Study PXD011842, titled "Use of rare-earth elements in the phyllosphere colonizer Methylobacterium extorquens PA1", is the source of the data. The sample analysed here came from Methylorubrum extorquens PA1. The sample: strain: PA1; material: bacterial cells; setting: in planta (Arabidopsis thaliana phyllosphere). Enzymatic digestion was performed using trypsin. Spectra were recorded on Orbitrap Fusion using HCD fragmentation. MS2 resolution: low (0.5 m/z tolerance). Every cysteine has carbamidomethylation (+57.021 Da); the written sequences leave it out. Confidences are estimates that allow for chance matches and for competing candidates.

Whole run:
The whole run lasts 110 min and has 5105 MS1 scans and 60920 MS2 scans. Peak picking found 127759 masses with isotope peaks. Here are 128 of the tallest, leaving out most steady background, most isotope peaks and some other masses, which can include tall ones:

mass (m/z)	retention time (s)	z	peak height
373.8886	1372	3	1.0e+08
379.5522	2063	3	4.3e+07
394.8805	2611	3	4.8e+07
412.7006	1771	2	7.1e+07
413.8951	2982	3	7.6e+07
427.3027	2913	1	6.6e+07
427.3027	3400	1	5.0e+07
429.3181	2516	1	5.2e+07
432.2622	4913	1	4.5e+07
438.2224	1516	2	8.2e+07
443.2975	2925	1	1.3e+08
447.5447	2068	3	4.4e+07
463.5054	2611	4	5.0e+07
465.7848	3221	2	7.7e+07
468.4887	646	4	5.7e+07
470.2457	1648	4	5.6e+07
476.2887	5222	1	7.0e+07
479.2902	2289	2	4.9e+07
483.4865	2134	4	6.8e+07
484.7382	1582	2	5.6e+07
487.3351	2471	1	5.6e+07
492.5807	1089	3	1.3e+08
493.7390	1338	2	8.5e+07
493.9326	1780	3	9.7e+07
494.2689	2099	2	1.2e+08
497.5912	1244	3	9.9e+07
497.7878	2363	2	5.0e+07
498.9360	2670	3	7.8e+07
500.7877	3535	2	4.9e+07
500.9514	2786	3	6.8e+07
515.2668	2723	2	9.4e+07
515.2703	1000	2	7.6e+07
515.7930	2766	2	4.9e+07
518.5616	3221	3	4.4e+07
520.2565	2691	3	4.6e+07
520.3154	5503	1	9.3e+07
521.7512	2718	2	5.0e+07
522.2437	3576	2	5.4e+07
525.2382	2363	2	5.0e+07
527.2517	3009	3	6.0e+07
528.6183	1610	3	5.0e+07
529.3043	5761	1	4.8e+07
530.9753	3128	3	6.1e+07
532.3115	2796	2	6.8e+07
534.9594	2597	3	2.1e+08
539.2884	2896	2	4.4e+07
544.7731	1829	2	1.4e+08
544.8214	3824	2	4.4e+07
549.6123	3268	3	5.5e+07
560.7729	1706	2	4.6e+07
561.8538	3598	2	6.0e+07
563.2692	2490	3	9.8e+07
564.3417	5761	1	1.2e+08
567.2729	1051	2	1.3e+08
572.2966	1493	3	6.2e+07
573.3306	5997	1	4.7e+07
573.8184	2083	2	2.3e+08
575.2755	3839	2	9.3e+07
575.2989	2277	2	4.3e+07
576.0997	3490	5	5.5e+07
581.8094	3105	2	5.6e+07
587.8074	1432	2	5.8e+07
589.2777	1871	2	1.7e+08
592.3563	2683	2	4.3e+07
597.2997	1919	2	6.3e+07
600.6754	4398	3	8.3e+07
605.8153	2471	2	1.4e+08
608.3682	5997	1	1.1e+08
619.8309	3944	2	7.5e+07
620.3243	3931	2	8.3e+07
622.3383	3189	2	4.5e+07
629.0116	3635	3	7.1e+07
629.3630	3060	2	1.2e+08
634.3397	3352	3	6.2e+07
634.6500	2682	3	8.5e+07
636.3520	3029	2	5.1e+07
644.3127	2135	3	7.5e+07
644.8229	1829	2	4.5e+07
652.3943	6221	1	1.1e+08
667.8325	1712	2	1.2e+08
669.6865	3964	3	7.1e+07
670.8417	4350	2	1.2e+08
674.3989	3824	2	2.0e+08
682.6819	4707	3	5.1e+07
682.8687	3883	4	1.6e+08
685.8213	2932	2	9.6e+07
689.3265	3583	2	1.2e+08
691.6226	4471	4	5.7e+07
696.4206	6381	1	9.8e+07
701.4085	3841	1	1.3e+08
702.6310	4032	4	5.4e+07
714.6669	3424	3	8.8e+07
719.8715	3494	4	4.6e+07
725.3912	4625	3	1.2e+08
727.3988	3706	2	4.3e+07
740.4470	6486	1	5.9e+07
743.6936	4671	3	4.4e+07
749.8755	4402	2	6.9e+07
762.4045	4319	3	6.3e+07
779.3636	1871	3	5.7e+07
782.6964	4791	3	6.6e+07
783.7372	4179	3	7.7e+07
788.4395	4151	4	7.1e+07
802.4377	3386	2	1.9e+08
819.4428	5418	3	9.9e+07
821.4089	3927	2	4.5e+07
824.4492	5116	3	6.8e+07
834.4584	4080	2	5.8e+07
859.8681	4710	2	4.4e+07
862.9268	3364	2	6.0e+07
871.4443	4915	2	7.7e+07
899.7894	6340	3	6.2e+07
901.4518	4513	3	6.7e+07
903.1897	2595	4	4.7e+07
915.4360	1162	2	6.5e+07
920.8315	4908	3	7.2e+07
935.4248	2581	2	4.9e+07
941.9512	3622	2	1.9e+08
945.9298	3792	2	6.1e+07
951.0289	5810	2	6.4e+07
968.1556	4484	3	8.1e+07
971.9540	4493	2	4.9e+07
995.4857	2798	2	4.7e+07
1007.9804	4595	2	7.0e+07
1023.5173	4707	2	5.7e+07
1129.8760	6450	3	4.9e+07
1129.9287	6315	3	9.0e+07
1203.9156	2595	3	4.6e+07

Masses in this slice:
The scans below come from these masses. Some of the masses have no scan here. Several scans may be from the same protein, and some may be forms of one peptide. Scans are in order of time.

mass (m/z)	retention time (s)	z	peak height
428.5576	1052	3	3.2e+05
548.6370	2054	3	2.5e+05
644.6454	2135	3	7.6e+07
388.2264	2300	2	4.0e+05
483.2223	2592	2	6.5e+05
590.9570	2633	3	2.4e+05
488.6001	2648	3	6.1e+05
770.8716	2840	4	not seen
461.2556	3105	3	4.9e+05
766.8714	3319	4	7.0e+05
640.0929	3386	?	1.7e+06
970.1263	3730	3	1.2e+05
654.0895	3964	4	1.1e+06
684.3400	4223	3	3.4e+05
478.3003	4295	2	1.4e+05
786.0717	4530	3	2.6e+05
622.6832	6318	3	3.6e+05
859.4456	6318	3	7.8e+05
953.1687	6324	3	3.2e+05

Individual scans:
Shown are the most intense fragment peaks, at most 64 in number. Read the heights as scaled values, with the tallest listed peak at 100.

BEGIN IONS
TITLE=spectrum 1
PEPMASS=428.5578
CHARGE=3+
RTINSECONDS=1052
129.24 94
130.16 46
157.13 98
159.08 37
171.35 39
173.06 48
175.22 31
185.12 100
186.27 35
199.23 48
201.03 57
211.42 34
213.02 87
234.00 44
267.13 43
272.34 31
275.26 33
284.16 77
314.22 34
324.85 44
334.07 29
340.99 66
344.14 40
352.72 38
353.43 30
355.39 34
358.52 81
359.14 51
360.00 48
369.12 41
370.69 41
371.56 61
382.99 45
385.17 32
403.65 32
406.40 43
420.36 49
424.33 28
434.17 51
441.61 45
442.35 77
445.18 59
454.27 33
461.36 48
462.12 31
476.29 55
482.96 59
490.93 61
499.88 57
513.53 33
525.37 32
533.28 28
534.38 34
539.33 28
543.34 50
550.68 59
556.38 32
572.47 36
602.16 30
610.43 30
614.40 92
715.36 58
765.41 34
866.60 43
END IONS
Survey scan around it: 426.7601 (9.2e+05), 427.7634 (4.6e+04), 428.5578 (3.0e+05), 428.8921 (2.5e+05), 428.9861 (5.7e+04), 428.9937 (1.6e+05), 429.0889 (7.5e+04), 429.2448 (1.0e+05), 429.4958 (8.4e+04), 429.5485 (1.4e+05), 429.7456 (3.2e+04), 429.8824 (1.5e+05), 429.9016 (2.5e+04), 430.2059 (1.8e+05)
First choice: LATPDATATAHSK (0.99)
Assigned peaks: a(2) (157.13); b(2) (185.12); y(2) (234.00); y(7)^2 (358.52); y(4)-18 (424.33); y(4) (442.35); y(10)^2 (499.88); y(5) (543.34); y(11)^2 (550.68); y(6) (614.40); y(7) (715.36)

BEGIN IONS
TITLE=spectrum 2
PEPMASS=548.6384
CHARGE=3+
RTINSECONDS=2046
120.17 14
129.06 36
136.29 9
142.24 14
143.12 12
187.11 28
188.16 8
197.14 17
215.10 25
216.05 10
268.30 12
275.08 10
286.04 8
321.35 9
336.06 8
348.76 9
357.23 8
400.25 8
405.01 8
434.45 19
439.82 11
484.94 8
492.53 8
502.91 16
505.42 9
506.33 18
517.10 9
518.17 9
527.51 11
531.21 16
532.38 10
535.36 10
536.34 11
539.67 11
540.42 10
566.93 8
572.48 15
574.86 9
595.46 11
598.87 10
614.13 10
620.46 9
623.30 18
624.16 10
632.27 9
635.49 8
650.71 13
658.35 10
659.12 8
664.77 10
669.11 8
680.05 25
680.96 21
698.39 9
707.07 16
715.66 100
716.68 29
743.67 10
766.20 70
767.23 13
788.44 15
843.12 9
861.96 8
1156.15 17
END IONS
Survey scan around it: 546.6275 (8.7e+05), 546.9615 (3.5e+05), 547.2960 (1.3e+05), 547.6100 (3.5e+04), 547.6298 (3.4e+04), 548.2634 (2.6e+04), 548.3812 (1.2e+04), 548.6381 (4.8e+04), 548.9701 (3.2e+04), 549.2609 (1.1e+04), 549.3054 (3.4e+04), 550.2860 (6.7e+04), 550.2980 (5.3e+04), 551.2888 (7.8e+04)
First choice: LTALGRDEVGDELKK (0.99)
Assigned peaks: y(1)-18 (129.06); a(2) (187.11); b(2)-18 (197.14); b(2) (215.10); y(2) (275.08); b(3) (286.04); y(9)^2 or y(4) (517.10); y(11)^2 (623.30); y(5) (632.27); y(12)^2 (680.05); y(13)^2 (715.66); y(14)^2 (766.20); y(7) (788.44)

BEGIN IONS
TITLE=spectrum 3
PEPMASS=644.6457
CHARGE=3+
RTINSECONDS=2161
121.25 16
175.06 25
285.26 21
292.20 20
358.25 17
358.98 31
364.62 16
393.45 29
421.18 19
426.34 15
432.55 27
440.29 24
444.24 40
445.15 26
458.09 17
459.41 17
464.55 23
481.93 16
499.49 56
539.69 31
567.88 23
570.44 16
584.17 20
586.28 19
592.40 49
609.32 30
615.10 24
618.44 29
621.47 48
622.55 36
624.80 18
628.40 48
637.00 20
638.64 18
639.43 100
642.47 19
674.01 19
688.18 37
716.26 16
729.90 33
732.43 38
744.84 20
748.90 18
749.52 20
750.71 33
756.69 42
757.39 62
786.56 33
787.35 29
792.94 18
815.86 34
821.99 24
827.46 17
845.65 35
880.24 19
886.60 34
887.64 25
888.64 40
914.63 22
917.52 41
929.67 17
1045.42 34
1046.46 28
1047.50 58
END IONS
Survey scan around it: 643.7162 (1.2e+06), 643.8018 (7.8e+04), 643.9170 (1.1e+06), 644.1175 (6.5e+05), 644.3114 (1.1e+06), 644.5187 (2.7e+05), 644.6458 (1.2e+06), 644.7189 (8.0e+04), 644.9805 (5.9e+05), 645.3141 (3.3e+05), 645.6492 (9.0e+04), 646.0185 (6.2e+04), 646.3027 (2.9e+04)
First choice: SRDVQEAMQHQAEFVR with an M+1 precursor (0.90)
Assigned peaks: y(1) (175.06); b(6)^2 (358.25); y(3) (421.18); b(4)-18 (440.29); b(8)^2 (459.41); b(5) (586.28); y(5) (621.47); prec-18^3 (638.64); y(6) (749.52); b(7) (786.56); y(7) (886.60); b(8) (917.52); b(9) (1045.42); b(9) 13C (1046.46)

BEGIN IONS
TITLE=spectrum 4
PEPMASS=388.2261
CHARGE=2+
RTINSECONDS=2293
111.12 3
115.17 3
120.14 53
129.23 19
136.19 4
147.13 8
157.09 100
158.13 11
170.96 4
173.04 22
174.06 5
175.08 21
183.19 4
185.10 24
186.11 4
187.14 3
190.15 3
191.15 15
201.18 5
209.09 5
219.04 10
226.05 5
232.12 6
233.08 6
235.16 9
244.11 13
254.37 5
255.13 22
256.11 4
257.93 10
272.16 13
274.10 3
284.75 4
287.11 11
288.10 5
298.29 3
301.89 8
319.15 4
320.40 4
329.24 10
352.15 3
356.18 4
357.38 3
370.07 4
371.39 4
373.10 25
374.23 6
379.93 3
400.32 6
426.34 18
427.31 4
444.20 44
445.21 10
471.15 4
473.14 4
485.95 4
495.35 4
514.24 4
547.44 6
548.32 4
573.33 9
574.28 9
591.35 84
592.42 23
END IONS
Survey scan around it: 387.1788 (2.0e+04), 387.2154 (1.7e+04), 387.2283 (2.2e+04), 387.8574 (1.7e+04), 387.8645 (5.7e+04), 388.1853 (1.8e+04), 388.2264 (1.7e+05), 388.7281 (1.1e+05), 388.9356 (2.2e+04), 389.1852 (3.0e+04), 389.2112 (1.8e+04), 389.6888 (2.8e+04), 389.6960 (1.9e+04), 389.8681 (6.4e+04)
First choice: ALFATPR (0.90)
Assigned peaks: imm. F (120.14); a(2) or y(1)-18 (157.09); y(1) (175.08); b(2) (185.10); y(2)-17 (255.13); y(2) (272.16); y(3)-17 (356.18); y(3) (373.10); y(3) 13C (374.23); y(4) (444.20); y(4) 13C (445.21); y(5)-18 or a(6) (573.33); y(5)-17 (574.28); y(5) (591.35); y(5) 13C (592.42)

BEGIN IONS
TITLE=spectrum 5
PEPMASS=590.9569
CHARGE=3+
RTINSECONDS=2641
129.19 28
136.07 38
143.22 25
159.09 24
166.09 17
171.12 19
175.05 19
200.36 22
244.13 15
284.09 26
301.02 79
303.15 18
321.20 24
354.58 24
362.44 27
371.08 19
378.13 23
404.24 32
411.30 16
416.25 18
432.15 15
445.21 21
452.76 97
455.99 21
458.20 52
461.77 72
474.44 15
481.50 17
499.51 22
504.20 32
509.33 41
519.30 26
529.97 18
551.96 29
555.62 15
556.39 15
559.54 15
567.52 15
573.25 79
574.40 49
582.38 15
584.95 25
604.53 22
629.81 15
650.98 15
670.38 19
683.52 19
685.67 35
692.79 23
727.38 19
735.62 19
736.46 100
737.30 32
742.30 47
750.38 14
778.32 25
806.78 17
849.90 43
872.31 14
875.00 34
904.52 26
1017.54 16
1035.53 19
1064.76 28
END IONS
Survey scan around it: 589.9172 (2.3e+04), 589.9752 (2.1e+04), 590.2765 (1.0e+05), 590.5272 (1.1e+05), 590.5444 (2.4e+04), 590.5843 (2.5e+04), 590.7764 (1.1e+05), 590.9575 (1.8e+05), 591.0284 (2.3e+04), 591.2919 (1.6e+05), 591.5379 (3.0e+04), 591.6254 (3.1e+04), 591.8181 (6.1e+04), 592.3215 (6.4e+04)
First choice: YHPHGDQSIYDALVR (0.99)
Assigned peaks: imm. Y (136.07); y(1) (175.05); b(2) (301.02); b(8)-18^2 or y(12)-18^3 (452.76); y(4) (458.20); b(8)^2 (461.77); b(9)-18^2 (509.33); y(5)-17 (556.39); y(5) (573.25); prec-18^3 (584.95); b(12)^2 (692.79); y(6) (736.46); y(6) 13C (737.30); b(9) (1035.53); y(9) (1064.76)

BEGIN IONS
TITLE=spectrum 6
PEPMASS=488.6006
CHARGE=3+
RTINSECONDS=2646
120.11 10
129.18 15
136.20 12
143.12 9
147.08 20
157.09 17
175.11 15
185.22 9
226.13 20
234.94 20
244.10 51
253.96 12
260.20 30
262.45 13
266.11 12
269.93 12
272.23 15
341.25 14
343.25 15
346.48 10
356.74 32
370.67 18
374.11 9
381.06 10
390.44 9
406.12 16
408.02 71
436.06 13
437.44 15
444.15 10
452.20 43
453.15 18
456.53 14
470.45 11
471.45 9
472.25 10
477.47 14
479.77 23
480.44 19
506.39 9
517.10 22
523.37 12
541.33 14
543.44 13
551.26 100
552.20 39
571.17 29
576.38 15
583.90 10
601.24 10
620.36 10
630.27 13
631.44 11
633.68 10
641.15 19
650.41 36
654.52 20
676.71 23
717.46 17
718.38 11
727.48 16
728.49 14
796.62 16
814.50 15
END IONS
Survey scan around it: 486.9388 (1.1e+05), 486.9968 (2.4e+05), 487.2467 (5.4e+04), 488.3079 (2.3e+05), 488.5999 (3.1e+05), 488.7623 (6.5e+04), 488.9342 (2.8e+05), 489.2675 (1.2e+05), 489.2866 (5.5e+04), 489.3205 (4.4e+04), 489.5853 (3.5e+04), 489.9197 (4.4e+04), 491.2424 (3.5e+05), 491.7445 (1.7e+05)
First choice: DAGHAVVPSSSLVPK (0.99)
Assigned peaks: y(1) (147.08); b(3)-18 or y(2)-18 (226.13); b(3) or y(2) (244.10); y(3) (343.25); b(8)^2 (374.11); y(8)^2 (408.02); b(5) (452.20); y(5) (543.44); b(6) (551.26); b(6) 13C (552.20); b(7) (650.41); y(7) (717.46); y(7) 13C (718.38); y(8) (814.50)

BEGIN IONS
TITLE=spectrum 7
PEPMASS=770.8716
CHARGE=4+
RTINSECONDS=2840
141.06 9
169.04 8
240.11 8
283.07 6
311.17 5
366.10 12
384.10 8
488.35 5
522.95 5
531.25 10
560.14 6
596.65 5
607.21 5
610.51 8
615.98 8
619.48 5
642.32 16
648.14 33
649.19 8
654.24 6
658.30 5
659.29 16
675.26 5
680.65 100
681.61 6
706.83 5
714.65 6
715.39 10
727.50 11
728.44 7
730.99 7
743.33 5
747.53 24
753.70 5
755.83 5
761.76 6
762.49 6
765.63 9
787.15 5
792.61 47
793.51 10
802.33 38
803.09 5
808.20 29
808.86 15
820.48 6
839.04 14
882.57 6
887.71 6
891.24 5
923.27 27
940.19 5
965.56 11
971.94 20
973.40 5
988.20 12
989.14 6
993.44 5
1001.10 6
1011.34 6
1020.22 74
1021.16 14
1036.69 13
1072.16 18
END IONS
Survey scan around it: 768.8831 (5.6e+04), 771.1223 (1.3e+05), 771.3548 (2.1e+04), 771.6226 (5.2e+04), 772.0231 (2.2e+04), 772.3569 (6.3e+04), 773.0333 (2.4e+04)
First choice: ADDNDQPGAGTPPPATDIKPVSITDEM(ox)RR (0.90)
Assigned peaks: b(2)-18 (169.04); b(5) (531.25); y(4) (607.21); y(17)^3 (648.14); b(14)-18^2 (658.30); b(6) (659.29); y(18)^3 (680.65); y(12)^2 (730.99); b(17)-18^2 or y(23)-18^3 (802.33); y(23)^3 (808.20); y(14)^2 (839.04); y(16)^2 or b(10)-18 (923.27); y(27)^3 (965.56); y(18)^2 (1020.22)

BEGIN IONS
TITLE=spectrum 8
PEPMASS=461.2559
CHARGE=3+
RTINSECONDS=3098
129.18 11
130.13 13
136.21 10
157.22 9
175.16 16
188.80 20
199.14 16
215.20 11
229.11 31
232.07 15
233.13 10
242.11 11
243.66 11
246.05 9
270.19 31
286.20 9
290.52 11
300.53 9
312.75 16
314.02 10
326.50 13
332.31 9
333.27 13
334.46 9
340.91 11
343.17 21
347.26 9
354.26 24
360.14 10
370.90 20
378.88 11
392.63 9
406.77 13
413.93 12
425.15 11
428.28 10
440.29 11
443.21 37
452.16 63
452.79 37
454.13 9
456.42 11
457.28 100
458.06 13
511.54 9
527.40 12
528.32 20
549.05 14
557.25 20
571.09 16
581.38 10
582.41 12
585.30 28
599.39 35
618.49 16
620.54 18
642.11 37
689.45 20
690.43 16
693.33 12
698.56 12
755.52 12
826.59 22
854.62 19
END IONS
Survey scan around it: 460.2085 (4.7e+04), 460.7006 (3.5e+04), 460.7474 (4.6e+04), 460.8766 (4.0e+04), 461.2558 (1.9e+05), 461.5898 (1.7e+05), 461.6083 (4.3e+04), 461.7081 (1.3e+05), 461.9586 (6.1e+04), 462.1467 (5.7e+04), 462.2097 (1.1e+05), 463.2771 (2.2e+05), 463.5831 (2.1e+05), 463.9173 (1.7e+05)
First choice: VWRLPMAAPNAR (0.99)
Assigned peaks: y(1) (175.16); y(4)^2 or y(2)-17 (229.11); y(2) (246.05); b(2) (286.20); y(3)-17 (343.17); y(3) (360.14); y(4)-17 (440.29); y(4) (457.28); a(4) (527.40); y(5) (528.32); y(10)^2 (549.05); y(6) (599.39); y(11)^2 (642.11)

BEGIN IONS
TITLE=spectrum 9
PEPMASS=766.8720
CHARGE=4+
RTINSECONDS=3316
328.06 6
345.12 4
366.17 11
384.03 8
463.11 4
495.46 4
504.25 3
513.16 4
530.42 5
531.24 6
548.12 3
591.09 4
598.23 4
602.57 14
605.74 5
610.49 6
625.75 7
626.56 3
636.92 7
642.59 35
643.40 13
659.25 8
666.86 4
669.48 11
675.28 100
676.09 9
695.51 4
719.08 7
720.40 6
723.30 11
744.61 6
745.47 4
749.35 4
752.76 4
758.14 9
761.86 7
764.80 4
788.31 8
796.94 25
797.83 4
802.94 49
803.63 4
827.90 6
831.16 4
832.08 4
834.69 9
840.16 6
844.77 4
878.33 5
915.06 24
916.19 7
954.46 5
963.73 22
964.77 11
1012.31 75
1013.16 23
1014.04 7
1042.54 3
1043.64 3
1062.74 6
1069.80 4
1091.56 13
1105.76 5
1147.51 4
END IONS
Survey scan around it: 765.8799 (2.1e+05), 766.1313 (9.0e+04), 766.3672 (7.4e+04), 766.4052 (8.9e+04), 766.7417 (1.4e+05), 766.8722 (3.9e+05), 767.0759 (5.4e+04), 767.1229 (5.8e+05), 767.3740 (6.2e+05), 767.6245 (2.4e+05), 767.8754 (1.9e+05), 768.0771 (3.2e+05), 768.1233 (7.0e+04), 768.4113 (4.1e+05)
Relative to scan 7, the neutral mass is about 16.00 Da lighter. Recurring here: that scan's b(5) and b(6). Shifted by that mass, divided by the ion's charge: scan 7's y(12)^2 to 723.30, y(14)^2 to 831.16, y(17)^3 to 642.59, y(18)^2 to 1012.31, y(18)^3 to 675.28.
First choice: ADDNDQPGAGTPPPATDIKPVSITDEMRR (0.90)
Assigned peaks: b(5)-18 (513.16); b(5) (531.24); y(10)^2 (602.57); y(17)^3 (642.59); b(6) (659.25); y(18)^3 (675.28); y(12)^2 (723.30); y(23)^3 (802.94); y(14)^2 (831.16); y(16)^2 (915.06); y(17)^2 (963.73); y(18)^2 (1012.31); b(11) (1042.54); y(19)^2 (1062.74); y(20)^2 (1091.56)

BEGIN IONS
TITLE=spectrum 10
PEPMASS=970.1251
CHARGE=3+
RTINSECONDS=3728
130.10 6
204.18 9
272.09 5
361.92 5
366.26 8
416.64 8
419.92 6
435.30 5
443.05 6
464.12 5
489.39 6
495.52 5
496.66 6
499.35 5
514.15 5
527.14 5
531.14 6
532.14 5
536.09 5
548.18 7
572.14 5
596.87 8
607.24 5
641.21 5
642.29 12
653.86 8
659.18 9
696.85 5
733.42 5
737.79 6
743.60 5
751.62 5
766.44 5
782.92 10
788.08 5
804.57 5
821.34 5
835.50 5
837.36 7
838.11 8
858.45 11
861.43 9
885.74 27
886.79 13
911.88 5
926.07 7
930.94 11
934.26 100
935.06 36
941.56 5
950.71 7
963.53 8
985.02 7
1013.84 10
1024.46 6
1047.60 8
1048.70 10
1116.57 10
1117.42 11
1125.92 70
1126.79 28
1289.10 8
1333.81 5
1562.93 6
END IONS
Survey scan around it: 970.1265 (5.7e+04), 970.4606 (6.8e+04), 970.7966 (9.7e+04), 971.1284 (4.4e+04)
Relative to scan 9, the neutral mass is about 156.11 Da lighter. The peaks in common include scan 9's b(5) and b(6). Moved by the same mass, divided by the ion's charge: that scan's y(17)^2 to 885.74 (y(16)^2 here), y(18)^2 to 934.26 (y(17)^2 here).
First choice: ADDNDQPGAGTPPPATDIKPVSITDEMR (0.90)
Assigned peaks: y(3) (435.30); b(5)-17 (514.15); b(5) (531.14); b(6)-18 (641.21); b(6)-17 (642.29); b(6) (659.18); b(18)-18^2 (858.45); y(16)^2 (885.74); y(17)^2 (934.26); b(10) (941.56); y(8) (950.71); b(11)-18 (1024.46); y(9) (1047.60); y(20)^2 (1048.70); y(22)-18^2 (1116.57); y(22)^2 (1125.92); b(14) (1333.81)

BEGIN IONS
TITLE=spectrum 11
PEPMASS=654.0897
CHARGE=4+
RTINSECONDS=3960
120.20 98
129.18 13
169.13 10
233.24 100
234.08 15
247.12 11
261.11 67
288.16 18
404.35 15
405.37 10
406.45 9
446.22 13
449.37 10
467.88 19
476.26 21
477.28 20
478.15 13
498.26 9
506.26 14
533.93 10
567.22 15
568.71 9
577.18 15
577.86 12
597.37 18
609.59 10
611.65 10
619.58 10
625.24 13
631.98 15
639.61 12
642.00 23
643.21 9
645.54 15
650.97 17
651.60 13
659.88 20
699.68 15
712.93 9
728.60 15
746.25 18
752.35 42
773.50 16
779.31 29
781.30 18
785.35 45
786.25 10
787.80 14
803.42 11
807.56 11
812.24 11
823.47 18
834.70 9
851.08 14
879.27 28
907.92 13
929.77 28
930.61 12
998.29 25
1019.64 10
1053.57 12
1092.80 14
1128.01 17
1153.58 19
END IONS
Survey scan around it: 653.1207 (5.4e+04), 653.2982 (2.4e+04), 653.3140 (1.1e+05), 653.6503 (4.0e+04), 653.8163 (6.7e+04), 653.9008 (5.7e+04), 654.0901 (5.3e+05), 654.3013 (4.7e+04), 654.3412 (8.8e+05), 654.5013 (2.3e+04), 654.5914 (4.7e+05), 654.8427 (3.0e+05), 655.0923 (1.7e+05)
First choice: LFVASTHTPVLFFSDQGQAYKEK (0.99)
Assigned peaks: imm. F (120.20); y(1)-18 (129.18); a(2) (233.24); b(2) (261.11); y(3) (404.35); y(9)^2 (533.93); y(4) (567.22); y(11)^2 (650.97); y(18)^3 (699.68); y(20)^3 (752.35); y(13)^2 (781.30); y(21)^3 (785.35); y(7) (823.47); y(15)^2 (879.27); y(16)^2 (929.77); y(17)^2 (998.29); b(10) (1053.57); y(20)^2 (1128.01); y(10) (1153.58)

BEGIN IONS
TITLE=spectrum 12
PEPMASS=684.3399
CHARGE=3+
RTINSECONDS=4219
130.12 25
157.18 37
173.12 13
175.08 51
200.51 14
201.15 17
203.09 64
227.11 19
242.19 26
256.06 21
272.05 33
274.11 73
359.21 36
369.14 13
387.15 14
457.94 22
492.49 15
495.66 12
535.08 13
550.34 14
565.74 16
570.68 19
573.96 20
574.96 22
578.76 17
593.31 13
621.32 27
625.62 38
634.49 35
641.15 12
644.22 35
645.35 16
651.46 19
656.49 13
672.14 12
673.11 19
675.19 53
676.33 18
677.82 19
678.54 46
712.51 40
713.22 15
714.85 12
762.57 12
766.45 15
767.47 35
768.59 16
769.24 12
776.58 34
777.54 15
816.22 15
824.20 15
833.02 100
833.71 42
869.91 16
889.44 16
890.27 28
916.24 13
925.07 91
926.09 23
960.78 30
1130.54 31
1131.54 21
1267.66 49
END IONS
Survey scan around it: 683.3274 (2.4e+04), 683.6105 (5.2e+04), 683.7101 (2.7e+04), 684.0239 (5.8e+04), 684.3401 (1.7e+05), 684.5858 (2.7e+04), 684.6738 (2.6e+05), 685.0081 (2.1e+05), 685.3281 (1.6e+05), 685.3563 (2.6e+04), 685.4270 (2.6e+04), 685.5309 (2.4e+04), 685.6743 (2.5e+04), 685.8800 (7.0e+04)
First choice: MAAILQGVHSNYDTDLFR (0.99)
Assigned peaks: y(1)-18 (157.18); y(1) (175.08); b(2) (203.09); b(3)-18 (256.06); b(3) (274.11); a(4) (359.21); b(4)-18 (369.14); b(4) (387.15); y(4) (550.34); y(9)^2 (565.74); y(15)^3 (593.31); y(10)^2 (634.49); y(5) (651.46); prec-18^3 (678.54); y(12)^2 (712.51); y(6) or b(8)-18 (766.45); y(13)-18^2 or b(8)-17 (767.47); y(13)^2 (776.58); y(14)^2 (833.02); y(15)^2 (889.44); y(16)^2 (925.07); y(17)^2 (960.78); y(9) (1130.54); y(9) 13C (1131.54); y(10) (1267.66)

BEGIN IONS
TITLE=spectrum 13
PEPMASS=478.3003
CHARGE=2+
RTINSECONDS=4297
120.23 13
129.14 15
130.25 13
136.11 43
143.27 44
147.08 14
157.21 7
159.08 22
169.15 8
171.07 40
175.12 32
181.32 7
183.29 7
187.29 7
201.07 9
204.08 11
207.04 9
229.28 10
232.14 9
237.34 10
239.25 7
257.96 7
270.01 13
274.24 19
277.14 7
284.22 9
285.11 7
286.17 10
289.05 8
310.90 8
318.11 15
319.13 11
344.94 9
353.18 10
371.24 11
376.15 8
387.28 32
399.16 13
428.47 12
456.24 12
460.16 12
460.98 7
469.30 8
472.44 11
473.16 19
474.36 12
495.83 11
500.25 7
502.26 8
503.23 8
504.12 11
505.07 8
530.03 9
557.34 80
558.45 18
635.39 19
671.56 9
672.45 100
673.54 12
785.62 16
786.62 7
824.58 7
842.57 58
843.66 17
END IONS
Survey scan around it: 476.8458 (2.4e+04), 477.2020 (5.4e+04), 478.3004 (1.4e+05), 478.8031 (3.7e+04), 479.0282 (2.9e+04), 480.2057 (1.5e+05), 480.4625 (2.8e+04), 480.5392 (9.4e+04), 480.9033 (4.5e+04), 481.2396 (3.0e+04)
First choice: LGLDGLIVR (0.99)
Assigned peaks: a(2) (143.27); y(1)-18 (157.21); b(2) (171.07); y(1) (175.12); y(2) (274.24); b(3) (284.22); a(4) (371.24); y(3) (387.28); b(4) (399.16); b(5) (456.24); prec-18^2 (469.30); y(4) (500.25); y(5) (557.34); y(5) 13C (558.45); y(6) (672.45); y(6) 13C (673.54); y(7) (785.62); y(7) 13C (786.62); y(8)-18 (824.58); y(8) (842.57); y(8) 13C (843.66)

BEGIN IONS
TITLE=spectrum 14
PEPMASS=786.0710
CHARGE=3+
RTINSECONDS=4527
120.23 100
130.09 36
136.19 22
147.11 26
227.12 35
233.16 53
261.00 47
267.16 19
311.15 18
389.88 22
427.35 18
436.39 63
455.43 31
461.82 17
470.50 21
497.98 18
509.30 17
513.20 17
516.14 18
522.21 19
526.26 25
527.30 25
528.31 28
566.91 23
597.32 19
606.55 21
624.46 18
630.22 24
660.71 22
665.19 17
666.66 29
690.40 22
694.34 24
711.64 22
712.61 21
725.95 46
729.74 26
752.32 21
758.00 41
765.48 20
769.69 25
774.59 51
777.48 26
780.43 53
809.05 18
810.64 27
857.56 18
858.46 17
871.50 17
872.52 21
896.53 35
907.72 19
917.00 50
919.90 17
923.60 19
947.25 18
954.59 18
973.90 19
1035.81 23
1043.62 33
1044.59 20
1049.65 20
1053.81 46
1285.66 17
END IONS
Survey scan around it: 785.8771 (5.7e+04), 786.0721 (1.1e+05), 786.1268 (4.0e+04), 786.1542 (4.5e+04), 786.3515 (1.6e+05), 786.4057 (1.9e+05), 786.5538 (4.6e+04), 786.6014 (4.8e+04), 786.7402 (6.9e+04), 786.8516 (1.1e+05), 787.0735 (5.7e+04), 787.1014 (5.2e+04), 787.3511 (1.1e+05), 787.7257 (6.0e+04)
Against scan 11, the neutral mass is about 257.14 Da lighter. The peaks in common include that scan's b(2) and b(10). Moved by the same mass, divided by the ion's charge: scan 11's y(3) to 147.11 (y(1) here), y(10) to 896.53 (y(8) here), y(20)^3 to 666.66 (y(18)^3 here).
First choice: LFVASTHTPVLFFSDQGQAYK (0.99)
Assigned peaks: imm. F (120.23); y(1)-17 (130.09); imm. Y (136.19); y(1) (147.11); a(2) (233.16); b(2) (261.00); y(4) (509.30); y(18)^3 (666.66); y(6) (694.34); b(14)-18^2 (765.48); b(14)^2 (774.59); prec-18^3 (780.43); b(8) (857.56); y(8) (896.53); y(16)^2 (919.90); b(9) (954.59); y(9) (1043.62); y(9) 13C (1044.59); b(10) (1053.81)

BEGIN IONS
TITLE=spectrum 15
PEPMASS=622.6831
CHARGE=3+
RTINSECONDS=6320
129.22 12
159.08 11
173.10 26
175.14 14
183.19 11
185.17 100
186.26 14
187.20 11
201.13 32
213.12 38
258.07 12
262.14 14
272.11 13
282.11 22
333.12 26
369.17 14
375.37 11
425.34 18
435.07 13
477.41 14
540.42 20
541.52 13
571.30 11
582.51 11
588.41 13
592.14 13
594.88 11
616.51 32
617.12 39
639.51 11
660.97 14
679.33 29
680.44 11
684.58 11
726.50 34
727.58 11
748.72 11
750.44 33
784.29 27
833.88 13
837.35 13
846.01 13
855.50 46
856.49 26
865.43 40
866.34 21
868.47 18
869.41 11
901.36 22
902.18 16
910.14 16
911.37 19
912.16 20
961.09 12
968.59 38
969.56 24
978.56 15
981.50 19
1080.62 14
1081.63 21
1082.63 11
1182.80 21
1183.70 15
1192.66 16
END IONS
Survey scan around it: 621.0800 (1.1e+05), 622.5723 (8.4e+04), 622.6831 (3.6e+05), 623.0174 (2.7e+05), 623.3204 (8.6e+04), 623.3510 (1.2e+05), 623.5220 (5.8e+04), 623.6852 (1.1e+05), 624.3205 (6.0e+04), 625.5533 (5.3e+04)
First choice: LSVAEALTLLESVDLHR (0.99)
Assigned peaks: a(2) (173.10); y(1) (175.14); b(2)-18 (183.19); b(2) (201.13); y(3)^2 (213.12); y(3) (425.34); y(4) (540.42); b(6) (571.30); y(10)^2 (592.14); prec-18^3 (617.12); y(5) (639.51); y(6) (726.50); y(6) 13C (727.58); y(13)^2 (748.72); y(14)^2 (784.29); y(15)^2 (833.88); y(7) (855.50); y(7) 13C (856.49); y(8) (968.59); y(8) 13C (969.56); y(9) (1081.63); y(9) 13C (1082.63); y(10) (1182.80); y(10) 13C (1183.70)

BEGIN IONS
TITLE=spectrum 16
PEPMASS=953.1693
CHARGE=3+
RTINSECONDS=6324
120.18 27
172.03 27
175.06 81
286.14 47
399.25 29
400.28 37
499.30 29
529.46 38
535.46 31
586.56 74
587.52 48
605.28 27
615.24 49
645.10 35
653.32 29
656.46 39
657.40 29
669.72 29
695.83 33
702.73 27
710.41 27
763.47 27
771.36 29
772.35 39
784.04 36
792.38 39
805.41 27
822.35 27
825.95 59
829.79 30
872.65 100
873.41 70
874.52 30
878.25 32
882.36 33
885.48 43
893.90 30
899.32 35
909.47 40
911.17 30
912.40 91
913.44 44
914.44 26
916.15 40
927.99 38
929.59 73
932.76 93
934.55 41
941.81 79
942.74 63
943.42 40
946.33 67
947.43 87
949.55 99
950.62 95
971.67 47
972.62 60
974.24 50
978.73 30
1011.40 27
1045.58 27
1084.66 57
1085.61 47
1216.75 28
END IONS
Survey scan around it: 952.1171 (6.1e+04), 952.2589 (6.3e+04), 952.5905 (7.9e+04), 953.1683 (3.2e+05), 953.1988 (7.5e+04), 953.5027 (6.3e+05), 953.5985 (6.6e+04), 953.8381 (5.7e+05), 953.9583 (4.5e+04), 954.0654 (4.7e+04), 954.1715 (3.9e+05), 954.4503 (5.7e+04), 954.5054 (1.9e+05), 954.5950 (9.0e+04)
First choice: NGNLVASFPVEASDQIMLVTNAGQLIR (0.99)
Assigned peaks: imm. F (120.18); b(2) (172.03); y(1) (175.06); b(3) (286.14); b(4) (399.25); y(4) (529.46); y(5) (586.56); b(7) (656.46); y(7) (771.36); b(16)^2 (822.35); y(8) (872.65); prec-18^3 (947.43); y(9) (971.67); y(10) (1084.66); y(10) 13C (1085.61)

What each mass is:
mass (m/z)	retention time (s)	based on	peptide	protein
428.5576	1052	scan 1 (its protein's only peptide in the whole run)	LATPDATATAHSK	Iron-sulfur cluster assembly scaffold protein (A0A1S1NWB3) (rests on one peptide)
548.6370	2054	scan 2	LTALGRDEVGDELKK	gyrA
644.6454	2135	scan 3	SRDVQEAMQHQAEFVR with an M+1 precursor	gap
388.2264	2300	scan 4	ALFATPR	gyrA
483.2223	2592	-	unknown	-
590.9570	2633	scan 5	YHPHGDQSIYDALVR	gyrA
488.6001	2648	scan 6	DAGHAVVPSSSLVPK	alaS
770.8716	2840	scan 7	ADDNDQPGAGTPPPATDIKPVSITDEM(ox)RR	gyrA
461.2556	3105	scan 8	VWRLPMAAPNAR	gyrA
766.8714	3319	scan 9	ADDNDQPGAGTPPPATDIKPVSITDEMRR	gyrA
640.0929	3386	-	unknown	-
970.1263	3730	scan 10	ADDNDQPGAGTPPPATDIKPVSITDEMR	gyrA
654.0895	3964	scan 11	LFVASTHTPVLFFSDQGQAYKEK	gyrA
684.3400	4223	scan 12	MAAILQGVHSNYDTDLFR	alaS
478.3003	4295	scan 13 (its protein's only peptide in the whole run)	LGLDGLIVR	Riboflavin biosynthesis protein (A0AAX3WIU7) (rests on one peptide)
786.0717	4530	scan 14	LFVASTHTPVLFFSDQGQAYK	gyrA
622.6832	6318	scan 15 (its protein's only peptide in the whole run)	LSVAEALTLLESVDLHR	CinA family protein (A0AAX3WBM8) (rests on one peptide)
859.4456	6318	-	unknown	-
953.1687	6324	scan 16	NGNLVASFPVEASDQIMLVTNAGQLIR	gyrA

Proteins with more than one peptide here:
- Scans 2, 4, 5, 7, 8, 9, 10, 11, 14 and 16: 9 peptides of DNA gyrase subunit A (gyrA, A0A1P8QMZ6, Methylorubrum extorquens). These scans cover residues 2-30, 88-102, 468-482, 513-519, 583-617 and 839-865 of its 911 residues.
- Scans 6 and 12: 2 peptides of Alanine--tRNA ligase (alaS, A9W5Y4, Methylorubrum extorquens). These scans cover residues 17-31 and 234-251 of its 891 residues.